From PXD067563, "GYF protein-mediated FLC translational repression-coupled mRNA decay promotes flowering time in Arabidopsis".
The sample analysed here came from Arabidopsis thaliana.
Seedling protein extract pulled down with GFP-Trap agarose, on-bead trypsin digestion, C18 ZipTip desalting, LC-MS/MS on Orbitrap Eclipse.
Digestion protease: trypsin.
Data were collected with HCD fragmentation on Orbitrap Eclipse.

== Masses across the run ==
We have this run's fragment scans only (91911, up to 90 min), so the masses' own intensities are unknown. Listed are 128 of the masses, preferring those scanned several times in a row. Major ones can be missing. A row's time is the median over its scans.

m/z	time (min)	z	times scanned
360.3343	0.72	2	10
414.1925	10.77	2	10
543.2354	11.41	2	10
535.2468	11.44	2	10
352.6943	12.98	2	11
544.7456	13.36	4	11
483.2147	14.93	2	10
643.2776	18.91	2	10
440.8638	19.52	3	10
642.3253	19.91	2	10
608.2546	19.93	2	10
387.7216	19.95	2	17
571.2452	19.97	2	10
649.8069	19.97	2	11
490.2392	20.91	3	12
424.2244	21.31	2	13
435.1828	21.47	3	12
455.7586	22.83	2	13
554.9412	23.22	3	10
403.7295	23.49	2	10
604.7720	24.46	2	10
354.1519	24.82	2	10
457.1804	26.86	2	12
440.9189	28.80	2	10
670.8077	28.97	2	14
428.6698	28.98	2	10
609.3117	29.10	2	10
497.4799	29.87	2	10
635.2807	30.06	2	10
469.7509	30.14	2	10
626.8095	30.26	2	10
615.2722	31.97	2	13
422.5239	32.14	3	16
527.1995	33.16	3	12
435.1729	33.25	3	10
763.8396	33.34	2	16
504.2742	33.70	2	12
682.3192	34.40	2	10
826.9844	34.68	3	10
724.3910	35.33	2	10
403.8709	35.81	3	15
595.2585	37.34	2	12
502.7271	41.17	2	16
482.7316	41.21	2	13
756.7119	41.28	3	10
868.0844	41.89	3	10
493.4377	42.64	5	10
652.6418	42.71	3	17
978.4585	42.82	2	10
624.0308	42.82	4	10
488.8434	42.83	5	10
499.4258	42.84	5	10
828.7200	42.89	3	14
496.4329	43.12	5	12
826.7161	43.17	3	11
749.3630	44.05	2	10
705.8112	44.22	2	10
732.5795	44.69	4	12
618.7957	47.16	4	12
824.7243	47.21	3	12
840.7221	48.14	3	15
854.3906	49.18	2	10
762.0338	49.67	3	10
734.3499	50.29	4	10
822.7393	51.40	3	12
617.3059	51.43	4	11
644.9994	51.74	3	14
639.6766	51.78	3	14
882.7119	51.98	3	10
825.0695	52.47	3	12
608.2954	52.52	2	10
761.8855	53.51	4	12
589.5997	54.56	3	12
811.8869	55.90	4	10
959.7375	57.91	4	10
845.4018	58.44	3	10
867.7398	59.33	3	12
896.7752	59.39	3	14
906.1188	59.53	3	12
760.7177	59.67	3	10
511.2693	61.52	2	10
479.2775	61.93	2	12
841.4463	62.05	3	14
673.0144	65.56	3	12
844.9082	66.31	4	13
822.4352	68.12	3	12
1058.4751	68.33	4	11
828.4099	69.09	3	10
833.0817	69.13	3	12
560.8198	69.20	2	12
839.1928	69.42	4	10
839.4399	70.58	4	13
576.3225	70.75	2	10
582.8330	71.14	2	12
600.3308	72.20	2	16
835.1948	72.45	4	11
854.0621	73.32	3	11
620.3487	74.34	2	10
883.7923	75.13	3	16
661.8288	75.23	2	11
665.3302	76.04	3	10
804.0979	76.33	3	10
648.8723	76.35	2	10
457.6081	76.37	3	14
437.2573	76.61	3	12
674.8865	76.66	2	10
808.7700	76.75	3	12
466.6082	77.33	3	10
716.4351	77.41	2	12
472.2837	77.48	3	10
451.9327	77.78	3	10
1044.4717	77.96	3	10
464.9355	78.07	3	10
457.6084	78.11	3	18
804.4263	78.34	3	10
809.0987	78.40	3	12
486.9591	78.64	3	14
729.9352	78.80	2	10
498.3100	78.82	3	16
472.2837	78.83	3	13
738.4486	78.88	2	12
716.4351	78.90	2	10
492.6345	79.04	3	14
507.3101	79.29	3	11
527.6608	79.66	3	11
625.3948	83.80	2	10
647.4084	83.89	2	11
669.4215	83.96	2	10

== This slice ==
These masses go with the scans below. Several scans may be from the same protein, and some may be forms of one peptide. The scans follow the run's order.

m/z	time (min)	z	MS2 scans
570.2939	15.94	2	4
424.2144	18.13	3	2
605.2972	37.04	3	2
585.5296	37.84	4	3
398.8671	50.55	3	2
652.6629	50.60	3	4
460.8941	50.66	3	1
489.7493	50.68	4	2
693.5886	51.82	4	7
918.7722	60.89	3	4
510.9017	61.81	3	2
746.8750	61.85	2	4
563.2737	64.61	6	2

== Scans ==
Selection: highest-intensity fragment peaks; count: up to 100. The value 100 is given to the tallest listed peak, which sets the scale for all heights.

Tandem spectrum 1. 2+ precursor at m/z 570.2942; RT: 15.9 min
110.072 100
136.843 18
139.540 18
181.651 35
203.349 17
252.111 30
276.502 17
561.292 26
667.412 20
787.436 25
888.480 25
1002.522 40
What it could be:
- HNTLLEEQR	85%
Protein: GYF domain-containing protein (At1g24300, F4I982)
What each peak is:
m/z 787.436: y6
m/z 888.480: y7
m/z 1002.522: y8
m/z 252.111: b2
m/z 561.292: prec-H2O^2
m/z 110.072: immonium H

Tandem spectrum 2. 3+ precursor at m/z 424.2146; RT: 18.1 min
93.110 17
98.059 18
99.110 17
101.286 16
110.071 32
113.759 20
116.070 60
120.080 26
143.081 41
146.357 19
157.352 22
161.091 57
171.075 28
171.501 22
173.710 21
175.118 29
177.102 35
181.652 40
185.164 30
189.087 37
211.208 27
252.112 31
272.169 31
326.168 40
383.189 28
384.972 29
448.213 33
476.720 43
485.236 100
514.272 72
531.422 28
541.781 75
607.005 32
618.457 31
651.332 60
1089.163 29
What it could be:
- STLGFNHQNPR	99%
Protein: GYF domain-containing protein (At1g24300, F4I982)
What each peak is:
m/z 175.118: y1
m/z 272.169: y2
m/z 514.272: y4
m/z 651.332: y5
m/z 326.168: y5^2
m/z 383.189: y6^2
m/z 485.236: y8^2
m/z 541.781: y9^2
m/z 189.087: b2
m/z 448.213: y7-NH3^2
m/z 476.720: y8-NH3^2
m/z 171.075: b2-H2O
m/z 161.091: a2
m/z 110.071: immonium H
m/z 120.080: immonium F

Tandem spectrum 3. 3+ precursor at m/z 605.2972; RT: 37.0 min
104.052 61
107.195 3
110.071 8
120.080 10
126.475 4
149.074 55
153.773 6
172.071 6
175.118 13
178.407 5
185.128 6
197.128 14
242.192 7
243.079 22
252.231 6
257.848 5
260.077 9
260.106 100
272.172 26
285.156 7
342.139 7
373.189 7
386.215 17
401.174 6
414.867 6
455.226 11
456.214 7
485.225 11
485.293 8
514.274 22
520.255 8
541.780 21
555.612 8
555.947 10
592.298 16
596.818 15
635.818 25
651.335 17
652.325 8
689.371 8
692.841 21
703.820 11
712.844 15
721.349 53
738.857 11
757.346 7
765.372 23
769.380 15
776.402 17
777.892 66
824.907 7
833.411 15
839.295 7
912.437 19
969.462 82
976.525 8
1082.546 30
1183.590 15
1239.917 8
Compared with scan 2, this peptide measures about 543.25 Da heavier. The peaks in common include that scan's y1, y2, y4, y5 and y9^2.
What it could be:
- MQIGNSTLGFNHQNPR	99%
Protein: GYF domain-containing protein (At1g24300, F4I982)
What each peak is:
m/z 175.118: y1
m/z 272.172: y2
m/z 386.215: y3
m/z 514.274: y4
m/z 651.335: y5
m/z 765.372: y6
m/z 912.437: y7
m/z 969.462: y8
m/z 1082.546: y9
m/z 541.780: y9^2
m/z 1183.590: y10
m/z 592.298: y10^2
m/z 635.818: y11^2
m/z 692.841: y12^2
m/z 721.349: y13^2
m/z 777.892: y14^2
m/z 260.106: b2
m/z 373.189: b3
m/z 712.844: y13-NH3^2
m/z 769.380: y14-NH3^2
m/z 833.411: y15-NH3^2
m/z 243.079: b2-NH3
m/z 172.071: int(GN)
m/z 285.156: int(IGN)
m/z 104.052: immonium M
m/z 110.071: immonium H
m/z 120.080: immonium F

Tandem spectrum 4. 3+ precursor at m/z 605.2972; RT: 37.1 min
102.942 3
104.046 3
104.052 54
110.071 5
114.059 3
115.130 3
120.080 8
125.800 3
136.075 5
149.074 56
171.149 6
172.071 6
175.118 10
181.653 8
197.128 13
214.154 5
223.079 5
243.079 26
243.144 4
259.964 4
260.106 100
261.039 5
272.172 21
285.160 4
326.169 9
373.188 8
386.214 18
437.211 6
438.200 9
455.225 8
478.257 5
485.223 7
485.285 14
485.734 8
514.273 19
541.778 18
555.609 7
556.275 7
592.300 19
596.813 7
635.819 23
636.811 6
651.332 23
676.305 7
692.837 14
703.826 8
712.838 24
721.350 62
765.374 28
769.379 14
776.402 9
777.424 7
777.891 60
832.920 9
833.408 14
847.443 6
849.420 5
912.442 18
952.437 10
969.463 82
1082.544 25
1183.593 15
The same precursor as scan 3 and at about the same time. Recurring here: that scan's y9, y9^2, y10, y10^2, y11^2, y12^2, y13^2 and y14^2.
What it could be:
- MQIGNSTLGFNHQNPR	99%
Protein: GYF domain-containing protein (At1g24300, F4I982)
What each peak is:
m/z 175.118: y1
m/z 272.172: y2
m/z 386.214: y3
m/z 514.273: y4
m/z 651.332: y5
m/z 326.169: y5^2
m/z 765.374: y6
m/z 912.442: y7
m/z 969.463: y8
m/z 1082.544: y9
m/z 541.778: y9^2
m/z 1183.593: y10
m/z 592.300: y10^2
m/z 635.819: y11^2
m/z 692.837: y12^2
m/z 721.350: y13^2
m/z 777.891: y14^2
m/z 260.106: b2
m/z 373.188: b3
m/z 952.437: y8-NH3
m/z 712.838: y13-NH3^2
m/z 769.379: y14-NH3^2
m/z 832.920: y15-H2O^2
m/z 833.408: y15-NH3^2
m/z 243.079: b2-NH3
m/z 172.071: int(GN)
m/z 104.052: immonium M
m/z 110.071: immonium H
m/z 120.080: immonium F

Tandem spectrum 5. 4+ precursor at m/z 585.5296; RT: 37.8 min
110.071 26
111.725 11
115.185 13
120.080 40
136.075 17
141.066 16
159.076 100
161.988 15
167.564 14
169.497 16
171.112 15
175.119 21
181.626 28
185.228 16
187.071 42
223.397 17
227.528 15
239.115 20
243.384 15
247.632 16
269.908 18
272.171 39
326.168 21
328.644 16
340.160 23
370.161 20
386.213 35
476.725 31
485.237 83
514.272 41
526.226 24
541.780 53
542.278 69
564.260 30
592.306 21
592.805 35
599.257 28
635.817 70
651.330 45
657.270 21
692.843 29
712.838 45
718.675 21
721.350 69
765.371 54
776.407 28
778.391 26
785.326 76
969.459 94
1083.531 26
Compared with scan 3, the neutral mass is about 525.22 Da heavier. The peaks in common include that scan's y5, y6, y8, y9^2, y10^2, y11^2, y12^2 and y13^2. Shifted by that mass: scan 3's b2 to 785.326 (b7 here).
What it could be:
- DATTHMQIGNSTLGFNHQNPR	99%
Protein: GYF domain-containing protein (At1g24300, F4I982)
What each peak is:
m/z 175.119: y1
m/z 272.171: y2
m/z 386.213: y3
m/z 514.272: y4
m/z 651.330: y5
m/z 326.168: y5^2
m/z 765.371: y6
m/z 969.459: y8
m/z 485.237: y8^2
m/z 541.780: y9^2
m/z 592.306: y10^2
m/z 635.817: y11^2
m/z 692.843: y12^2
m/z 721.350: y13^2
m/z 187.071: b2
m/z 526.226: b5
m/z 657.270: b6
m/z 785.326: b7
m/z 476.725: y8-NH3^2
m/z 712.838: y13-NH3^2
m/z 159.076: a2
m/z 171.112: int(IG)
m/z 239.115: int(TH)
m/z 340.160: int(TTH)
m/z 110.071: immonium H
m/z 120.080: immonium F
m/z 542.278: y9^2 isotope

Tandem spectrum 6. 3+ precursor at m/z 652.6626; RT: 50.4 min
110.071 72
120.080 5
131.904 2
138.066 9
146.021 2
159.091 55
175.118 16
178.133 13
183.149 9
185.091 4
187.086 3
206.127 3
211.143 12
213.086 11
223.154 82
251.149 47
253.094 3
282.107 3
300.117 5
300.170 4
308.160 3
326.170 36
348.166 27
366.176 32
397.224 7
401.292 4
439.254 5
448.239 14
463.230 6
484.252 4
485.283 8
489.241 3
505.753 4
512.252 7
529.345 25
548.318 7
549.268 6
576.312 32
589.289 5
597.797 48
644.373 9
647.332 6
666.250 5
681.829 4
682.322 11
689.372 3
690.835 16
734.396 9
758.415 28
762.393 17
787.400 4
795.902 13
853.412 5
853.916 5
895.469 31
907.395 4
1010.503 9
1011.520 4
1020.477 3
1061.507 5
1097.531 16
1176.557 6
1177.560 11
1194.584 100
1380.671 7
What it could be:
- HIDPLWPSDHNDQLLR	99%
Protein: GYF domain-containing protein (At1g24300, F4I982)
What each peak is:
m/z 175.118: y1
m/z 401.292: y3
m/z 529.345: y4
m/z 644.373: y5
m/z 758.415: y6
m/z 895.469: y7
m/z 448.239: y7^2
m/z 1010.503: y8
m/z 505.753: y8^2
m/z 1097.531: y9
m/z 549.268: y9^2
m/z 1194.584: y10
m/z 597.797: y10^2
m/z 1380.671: y11
m/z 690.835: y11^2
m/z 795.902: y13^2
m/z 853.412: y14^2
m/z 251.149: b2
m/z 366.176: b3
m/z 463.230: b4
m/z 576.312: b5
m/z 762.393: b6
m/z 1061.507: b9
m/z 1177.560: y10-NH3
m/z 589.289: y10-NH3^2
m/z 681.829: y11-H2O^2
m/z 682.322: y11-NH3^2
m/z 787.400: y13-NH3^2
m/z 348.166: b3-H2O
m/z 223.154: a2
m/z 548.318: a5
m/z 734.396: a6
m/z 183.149: int(PL-CO)
m/z 185.091: int(PS)
m/z 211.143: int(PL)
m/z 213.086: int(DP)
m/z 253.094: int(DH)
m/z 282.107: int(PSD-H2O)
m/z 300.117: int(PSD)
m/z 300.170: int(LW)
m/z 326.170: int(IDP)
m/z 397.224: int(PLW)
m/z 439.254: int(IDPL)
m/z 484.252: int(LWPS)
m/z 512.252: int(DPLW)
m/z 666.250: int(PSDHND)
m/z 110.071: immonium H
m/z 159.091: immonium W
m/z 853.916: y14^2 isotope

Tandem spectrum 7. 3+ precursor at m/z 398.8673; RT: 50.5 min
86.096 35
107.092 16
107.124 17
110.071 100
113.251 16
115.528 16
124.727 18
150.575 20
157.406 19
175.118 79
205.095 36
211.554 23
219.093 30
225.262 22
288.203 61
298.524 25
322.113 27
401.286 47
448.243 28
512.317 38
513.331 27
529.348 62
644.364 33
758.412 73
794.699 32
Compared with scan 6, the neutral mass is about 761.39 Da lighter. Shared peaks include scan 6's y1, y3, y4, y5, y6 and y7^2.
What it could be:
- PSDHNDQLLR	99%
Protein: GYF domain-containing protein (At1g24300, F4I982)
What each peak is:
m/z 175.118: y1
m/z 288.203: y2
m/z 401.286: y3
m/z 529.348: y4
m/z 644.364: y5
m/z 758.412: y6
m/z 448.243: y7^2
m/z 219.093: b4^2
m/z 512.317: y4-NH3
m/z 86.096: immonium L/I
m/z 110.071: immonium H

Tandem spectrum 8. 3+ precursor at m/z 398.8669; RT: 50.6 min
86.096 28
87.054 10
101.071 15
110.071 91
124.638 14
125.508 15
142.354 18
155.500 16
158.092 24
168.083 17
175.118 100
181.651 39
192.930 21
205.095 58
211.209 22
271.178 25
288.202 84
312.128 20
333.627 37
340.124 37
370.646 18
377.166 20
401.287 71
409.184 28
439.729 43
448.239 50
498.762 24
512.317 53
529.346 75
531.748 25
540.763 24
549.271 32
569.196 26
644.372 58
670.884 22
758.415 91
The same precursor as scan 7 and at about the same time. The peaks in common include scan 7's y1, y2, y3, y4, y5, y6 and y7^2.
What it could be:
- PSDHNDQLLR	99%
Protein: GYF domain-containing protein (At1g24300, F4I982)
What each peak is:
m/z 175.118: y1
m/z 288.202: y2
m/z 401.287: y3
m/z 529.346: y4
m/z 644.372: y5
m/z 758.415: y6
m/z 448.239: y7^2
m/z 549.271: y9^2
m/z 333.627: b6^2
m/z 158.092: y1-NH3
m/z 271.178: y2-NH3
m/z 512.317: y4-NH3
m/z 439.729: y7-NH3^2
m/z 340.124: int(SDH)
m/z 86.096: immonium L/I
m/z 87.054: immonium N
m/z 101.071: immonium Q
m/z 110.071: immonium H

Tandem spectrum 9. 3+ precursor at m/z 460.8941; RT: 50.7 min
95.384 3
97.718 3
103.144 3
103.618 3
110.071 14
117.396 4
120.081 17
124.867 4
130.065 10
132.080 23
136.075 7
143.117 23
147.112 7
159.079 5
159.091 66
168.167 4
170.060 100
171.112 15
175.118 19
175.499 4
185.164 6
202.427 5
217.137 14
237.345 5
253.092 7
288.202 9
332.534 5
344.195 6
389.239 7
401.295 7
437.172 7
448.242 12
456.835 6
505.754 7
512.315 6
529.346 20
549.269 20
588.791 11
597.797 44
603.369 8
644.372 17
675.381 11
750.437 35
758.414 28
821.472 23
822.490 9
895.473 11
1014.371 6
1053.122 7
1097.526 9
Relative to scan 7, the neutral mass is about 186.08 Da heavier. The peaks in common include scan 7's y1, y2, y4, y5, y6 and y7^2.
What it could be:
- WPSDHNDQLLR	99%
Protein: GYF domain-containing protein (At1g24300, F4I982)
What each peak is:
m/z 175.118: y1
m/z 288.202: y2
m/z 529.346: y4
m/z 644.372: y5
m/z 758.414: y6
m/z 895.473: y7
m/z 448.242: y7^2
m/z 505.754: y8^2
m/z 1097.526: y9
m/z 549.269: y9^2
m/z 597.797: y10^2
m/z 512.315: y4-NH3
m/z 588.791: y10-H2O^2
m/z 253.092: int(DH)
m/z 110.071: immonium H
m/z 159.091: immonium W

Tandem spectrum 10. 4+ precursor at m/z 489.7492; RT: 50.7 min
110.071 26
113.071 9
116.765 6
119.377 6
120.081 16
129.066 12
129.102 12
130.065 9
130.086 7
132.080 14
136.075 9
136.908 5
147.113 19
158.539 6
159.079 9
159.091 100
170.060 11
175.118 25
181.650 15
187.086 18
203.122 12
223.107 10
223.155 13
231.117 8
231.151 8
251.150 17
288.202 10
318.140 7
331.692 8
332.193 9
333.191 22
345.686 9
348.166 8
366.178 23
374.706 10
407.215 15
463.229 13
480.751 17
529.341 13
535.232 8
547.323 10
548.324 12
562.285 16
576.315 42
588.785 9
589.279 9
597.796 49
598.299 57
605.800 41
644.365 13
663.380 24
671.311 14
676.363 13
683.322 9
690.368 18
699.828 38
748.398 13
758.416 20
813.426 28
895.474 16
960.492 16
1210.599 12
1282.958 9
Same neutral mass as scan 6, in a different charge state and at about the same time. The peaks in common include scan 6's b4, b5, y1, y4, y5, y6, y7 and y10^2.
What it could be:
- HIDPLWPSDHNDQLLR	99%
Protein: GYF domain-containing protein (At1g24300, F4I982)
What each peak is:
m/z 175.118: y1
m/z 288.202: y2
m/z 529.341: y4
m/z 644.365: y5
m/z 758.416: y6
m/z 895.474: y7
m/z 597.796: y10^2
m/z 251.150: b2
m/z 366.178: b3
m/z 463.229: b4
m/z 576.315: b5
m/z 588.785: y10-H2O^2
m/z 589.279: y10-NH3^2
m/z 348.166: b3-H2O
m/z 223.155: a2
m/z 110.071: immonium H
m/z 159.091: immonium W
m/z 598.299: y10^2 isotope
Likely interfering peptide: AGMSYFHETIWK, charge 3, m/z 490.57; its peaks: b2 129.066, y1 147.113, y2 333.191, y4 547.323, y5 676.363, y6 813.426, y7 960.492

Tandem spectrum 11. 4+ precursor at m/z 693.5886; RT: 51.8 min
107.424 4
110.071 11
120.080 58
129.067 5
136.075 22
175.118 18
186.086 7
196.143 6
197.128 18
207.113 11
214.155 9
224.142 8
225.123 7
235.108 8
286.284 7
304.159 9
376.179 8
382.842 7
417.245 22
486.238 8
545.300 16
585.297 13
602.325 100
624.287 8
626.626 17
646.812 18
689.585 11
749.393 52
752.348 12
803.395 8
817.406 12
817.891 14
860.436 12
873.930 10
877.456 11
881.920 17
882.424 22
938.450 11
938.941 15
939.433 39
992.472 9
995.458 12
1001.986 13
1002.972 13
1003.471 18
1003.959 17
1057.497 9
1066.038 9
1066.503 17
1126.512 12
What it could be:
- QLDFHQQQQRPPFEDQFGQLER	99%
Protein: GYF domain-containing protein (At1g24300, F4I982)
What each peak is:
m/z 175.118: y1
m/z 304.159: y2
m/z 417.245: y3
m/z 545.300: y4
m/z 602.325: y5
m/z 749.393: y6
m/z 877.456: y7
m/z 992.472: y8
m/z 873.930: y14^2
m/z 1001.986: y16^2
m/z 585.297: y5-NH3
m/z 860.436: y7-NH3
m/z 1057.497: y17-NH3^2
m/z 224.142: b2-H2O
m/z 225.123: b2-NH3
m/z 486.238: b4-H2O
m/z 376.179: b6-H2O^2
m/z 646.812: b10-NH3^2
m/z 817.406: b13-NH3^2
m/z 881.920: b14-NH3^2
m/z 938.941: b15-H2O^2
m/z 939.433: b15-NH3^2
m/z 1002.972: b16-H2O^2
m/z 1003.471: b16-NH3^2
m/z 214.155: a2
m/z 186.086: int(GQ)
m/z 110.071: immonium H
m/z 120.080: immonium F
m/z 882.424: b14-NH3^2 isotope

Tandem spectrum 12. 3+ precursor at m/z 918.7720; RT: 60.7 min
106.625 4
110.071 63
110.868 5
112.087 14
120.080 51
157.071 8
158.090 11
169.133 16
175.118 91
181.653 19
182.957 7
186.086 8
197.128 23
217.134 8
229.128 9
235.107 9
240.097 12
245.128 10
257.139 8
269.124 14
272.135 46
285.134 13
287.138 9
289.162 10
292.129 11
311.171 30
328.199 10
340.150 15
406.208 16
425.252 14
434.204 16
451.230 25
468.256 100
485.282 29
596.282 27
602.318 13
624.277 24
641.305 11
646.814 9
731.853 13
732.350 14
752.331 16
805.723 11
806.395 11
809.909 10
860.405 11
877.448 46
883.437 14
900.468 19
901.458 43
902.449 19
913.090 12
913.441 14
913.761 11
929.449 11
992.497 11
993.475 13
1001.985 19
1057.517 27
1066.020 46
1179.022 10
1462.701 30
Against scan 11, this peptide measures about 17.03 Da lighter. Shared peaks include scan 11's y1, y5, y7 and y16^2.
What it could be:
- [Gln->pyro-Glu]-QLDFHQQQQRPPFEDQFGQLER	90%
Protein: GYF domain-containing protein (At1g24300, F4I982)
What each peak is:
m/z 175.118: y1
m/z 602.318: y5
m/z 877.448: y7
m/z 992.497: y8
m/z 1462.701: y12
m/z 731.853: y12^2
m/z 809.909: y13^2
m/z 1001.985: y16^2
m/z 1066.020: y17^2
m/z 805.723: y19^3
m/z 340.150: b3
m/z 624.277: b5
m/z 752.331: b6
m/z 646.814: b10^2
m/z 158.090: y1-NH3
m/z 287.138: y2-NH3
m/z 929.449: y15-NH3^2
m/z 993.475: y16-NH3^2
m/z 1057.517: y17-NH3^2
m/z 197.128: a2
m/z 596.282: a5
m/z 913.090: prec-NH3^3
m/z 186.086: int(GQ)
m/z 217.134: int(PF-CO)
m/z 245.128: int(PF)
m/z 257.139: int(FH-CO)
m/z 285.134: int(FH)
m/z 110.071: immonium H
m/z 112.087: immonium R-NH3
m/z 120.080: immonium F
m/z 732.350: y12^2 isotope

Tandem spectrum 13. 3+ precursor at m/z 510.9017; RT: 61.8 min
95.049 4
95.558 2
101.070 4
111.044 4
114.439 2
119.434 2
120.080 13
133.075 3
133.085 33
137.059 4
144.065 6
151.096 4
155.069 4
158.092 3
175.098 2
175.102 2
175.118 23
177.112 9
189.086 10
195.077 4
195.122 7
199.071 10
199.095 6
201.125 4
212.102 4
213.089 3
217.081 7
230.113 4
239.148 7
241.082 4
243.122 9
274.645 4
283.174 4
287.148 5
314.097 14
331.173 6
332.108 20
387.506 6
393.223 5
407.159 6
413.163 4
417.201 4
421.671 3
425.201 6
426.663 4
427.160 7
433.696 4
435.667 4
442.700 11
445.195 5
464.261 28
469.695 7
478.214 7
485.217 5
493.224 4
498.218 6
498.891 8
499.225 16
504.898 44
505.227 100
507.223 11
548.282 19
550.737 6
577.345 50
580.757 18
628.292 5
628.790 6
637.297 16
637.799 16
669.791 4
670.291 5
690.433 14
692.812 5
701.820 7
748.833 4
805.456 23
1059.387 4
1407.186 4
What it could be:
- QELFEQGLPFER, carrying a calcium ion in place of two protons (+37.947 Da) at an undetermined site	90%
Protein: GYF domain-containing protein (At1g24300, F4I982)
What each peak is:
m/z 175.118: y1
m/z 548.282: y4
m/z 274.645: y4^2
m/z 507.223: y8^2
m/z 580.757: y9^2
m/z 387.506: y9^3
m/z 637.297: y10^2
m/z 425.201: y10^3
m/z 701.820: y11^2
m/z 158.092: y1-NH3
m/z 498.218: y8-H2O^2
m/z 628.292: y10-H2O^2
m/z 628.790: y10-NH3^2
m/z 692.812: y11-H2O^2
m/z 241.082: b2-NH3
m/z 101.070: a1
m/z 230.113: a2
m/z 504.898: prec-H2O^3
m/z 505.227: prec-NH3^3
m/z 120.080: immonium F
m/z 637.799: y10^2 isotope

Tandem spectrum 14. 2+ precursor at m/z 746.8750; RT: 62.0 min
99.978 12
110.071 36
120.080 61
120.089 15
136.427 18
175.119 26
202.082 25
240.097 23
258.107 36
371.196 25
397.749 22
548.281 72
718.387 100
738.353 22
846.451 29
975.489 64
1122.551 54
What it could be:
- QELFEQGLPFER	99%
Protein: GYF domain-containing protein (At1g24300, F4I982)
What each peak is:
m/z 175.119: y1
m/z 548.281: y4
m/z 718.387: y6
m/z 846.451: y7
m/z 975.489: y8
m/z 1122.551: y9
m/z 258.107: b2
m/z 371.196: b3
m/z 240.097: b2-H2O
m/z 738.353: prec-NH3^2
m/z 120.080: immonium F

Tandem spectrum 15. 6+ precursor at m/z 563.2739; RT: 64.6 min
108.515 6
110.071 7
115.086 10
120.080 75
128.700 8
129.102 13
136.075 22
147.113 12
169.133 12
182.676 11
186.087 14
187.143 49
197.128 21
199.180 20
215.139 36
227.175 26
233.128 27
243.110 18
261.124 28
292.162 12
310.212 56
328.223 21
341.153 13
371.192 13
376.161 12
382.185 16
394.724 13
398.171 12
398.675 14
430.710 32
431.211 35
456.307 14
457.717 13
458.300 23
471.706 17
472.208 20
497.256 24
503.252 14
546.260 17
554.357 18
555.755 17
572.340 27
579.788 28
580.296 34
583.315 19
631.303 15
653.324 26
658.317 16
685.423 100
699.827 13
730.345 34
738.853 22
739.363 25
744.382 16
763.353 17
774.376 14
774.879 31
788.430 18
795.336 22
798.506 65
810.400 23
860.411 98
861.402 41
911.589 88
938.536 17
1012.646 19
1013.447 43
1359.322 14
What it could be:
- SSGHPSQNFAPYIEQLAAGNFGQLPHEGHQR	90%
Protein: GYF domain-containing protein (At1g24300, F4I982)
What each peak is:
m/z 497.256: y4
m/z 763.353: y6
m/z 382.185: y6^2
m/z 860.411: y7
m/z 430.710: y7^2
m/z 579.788: y10^2
m/z 653.324: y11^2
m/z 738.853: y13^2
m/z 774.376: y14^2
m/z 341.153: b7^2
m/z 795.336: b8
m/z 398.171: b8^2
m/z 471.706: b9^2
m/z 1013.447: b10
m/z 555.755: b11^2
m/z 730.345: y13-NH3^2
m/z 243.110: int(AGN)
m/z 371.192: int(IEQ)
m/z 376.161: int(GNFG)
m/z 503.252: int(PYIE)
m/z 631.303: int(PYIEQ)
m/z 110.071: immonium H
m/z 120.080: immonium F
m/z 136.075: immonium Y
m/z 431.211: y7^2 isotope
m/z 472.208: b9^2 isotope

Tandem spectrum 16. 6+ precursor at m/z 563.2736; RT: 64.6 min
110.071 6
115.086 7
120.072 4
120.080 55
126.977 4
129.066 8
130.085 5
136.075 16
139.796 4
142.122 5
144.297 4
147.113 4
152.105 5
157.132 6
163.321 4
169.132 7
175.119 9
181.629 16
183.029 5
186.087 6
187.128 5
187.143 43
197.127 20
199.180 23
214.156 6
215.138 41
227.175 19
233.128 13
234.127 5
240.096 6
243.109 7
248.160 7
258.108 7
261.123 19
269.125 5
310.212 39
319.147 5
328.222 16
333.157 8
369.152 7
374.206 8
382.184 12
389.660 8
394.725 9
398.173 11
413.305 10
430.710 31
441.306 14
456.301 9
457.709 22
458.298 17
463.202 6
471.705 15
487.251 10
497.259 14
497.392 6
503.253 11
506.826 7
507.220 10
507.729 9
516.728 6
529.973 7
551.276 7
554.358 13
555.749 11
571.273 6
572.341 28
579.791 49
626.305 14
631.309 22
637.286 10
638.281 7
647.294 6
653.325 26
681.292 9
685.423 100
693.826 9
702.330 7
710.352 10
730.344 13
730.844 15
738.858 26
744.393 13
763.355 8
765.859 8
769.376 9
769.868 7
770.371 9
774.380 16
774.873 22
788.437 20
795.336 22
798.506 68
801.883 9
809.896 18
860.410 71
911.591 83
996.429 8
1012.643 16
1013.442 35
The same precursor as scan 15 and at about the same time. The peaks in common include scan 15's y6, y6^2, y7, y7^2, y10^2, y11^2, y13^2 and y14^2.
What it could be:
- SSGHPSQNFAPYIEQLAAGNFGQLPHEGHQR	99%
Protein: GYF domain-containing protein (At1g24300, F4I982)
What each peak is:
m/z 175.119: y1
m/z 497.259: y4
m/z 626.305: y5
m/z 763.355: y6
m/z 382.184: y6^2
m/z 860.410: y7
m/z 430.710: y7^2
m/z 487.251: y8^2
m/z 551.276: y9^2
m/z 579.791: y10^2
m/z 653.325: y11^2
m/z 710.352: y12^2
m/z 738.858: y13^2
m/z 774.380: y14^2
m/z 809.896: y15^2
m/z 369.152: b4
m/z 681.292: b7
m/z 795.336: b8
m/z 398.173: b8^2
m/z 471.705: b9^2
m/z 1013.442: b10
m/z 507.220: b10^2
m/z 555.749: b11^2
m/z 637.286: b12^2
m/z 693.826: b13^2
m/z 571.273: y10-NH3^2
m/z 730.344: y13-NH3^2
m/z 765.859: y14-NH3^2
m/z 389.660: b8-NH3^2
m/z 996.429: b10-NH3
m/z 243.109: int(AGN)
m/z 333.157: int(NFA)
m/z 374.206: int(PYI)
m/z 503.253: int(PYIE)
m/z 631.309: int(PYIEQ)
m/z 744.393: int(PYIEQL)
m/z 110.071: immonium H
m/z 120.080: immonium F
m/z 136.075: immonium Y
m/z 730.844: y13-NH3^2 isotope

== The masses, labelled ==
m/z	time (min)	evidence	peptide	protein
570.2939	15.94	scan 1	HNTLLEEQR	GYF domain-containing protein (F4I982)
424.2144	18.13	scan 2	STLGFNHQNPR	GYF domain-containing protein (F4I982)
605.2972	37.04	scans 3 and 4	MQIGNSTLGFNHQNPR	GYF domain-containing protein (F4I982)
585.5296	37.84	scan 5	DATTHMQIGNSTLGFNHQNPR	GYF domain-containing protein (F4I982)
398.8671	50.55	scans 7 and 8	PSDHNDQLLR	GYF domain-containing protein (F4I982)
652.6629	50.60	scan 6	HIDPLWPSDHNDQLLR	GYF domain-containing protein (F4I982)
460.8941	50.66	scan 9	WPSDHNDQLLR	GYF domain-containing protein (F4I982)
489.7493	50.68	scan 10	HIDPLWPSDHNDQLLR	GYF domain-containing protein (F4I982)
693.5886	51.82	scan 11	QLDFHQQQQRPPFEDQFGQLER	GYF domain-containing protein (F4I982)
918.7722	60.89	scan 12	[Gln->pyro-Glu]-QLDFHQQQQRPPFEDQFGQLER	GYF domain-containing protein (F4I982)
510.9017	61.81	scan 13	QELFEQGLPFER with a calcium ion in place of two protons (+37.947 Da); the site is not settled	GYF domain-containing protein (F4I982)
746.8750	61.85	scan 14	QELFEQGLPFER	GYF domain-containing protein (F4I982)
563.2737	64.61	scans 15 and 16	SSGHPSQNFAPYIEQLAAGNFGQLPHEGHQR	GYF domain-containing protein (F4I982)

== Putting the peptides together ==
- Scans 1, 2, 3, 4, 5, 6, 7, 8, 9, 10, 11, 12, 13, 14, 15 and 16: 10 peptides of GYF domain-containing protein (At1g24300, F4I982). These scans cover residues 886-916, 968-992, 1008-1029, 1039-1050 and 1079-1099 of its 1490 residues.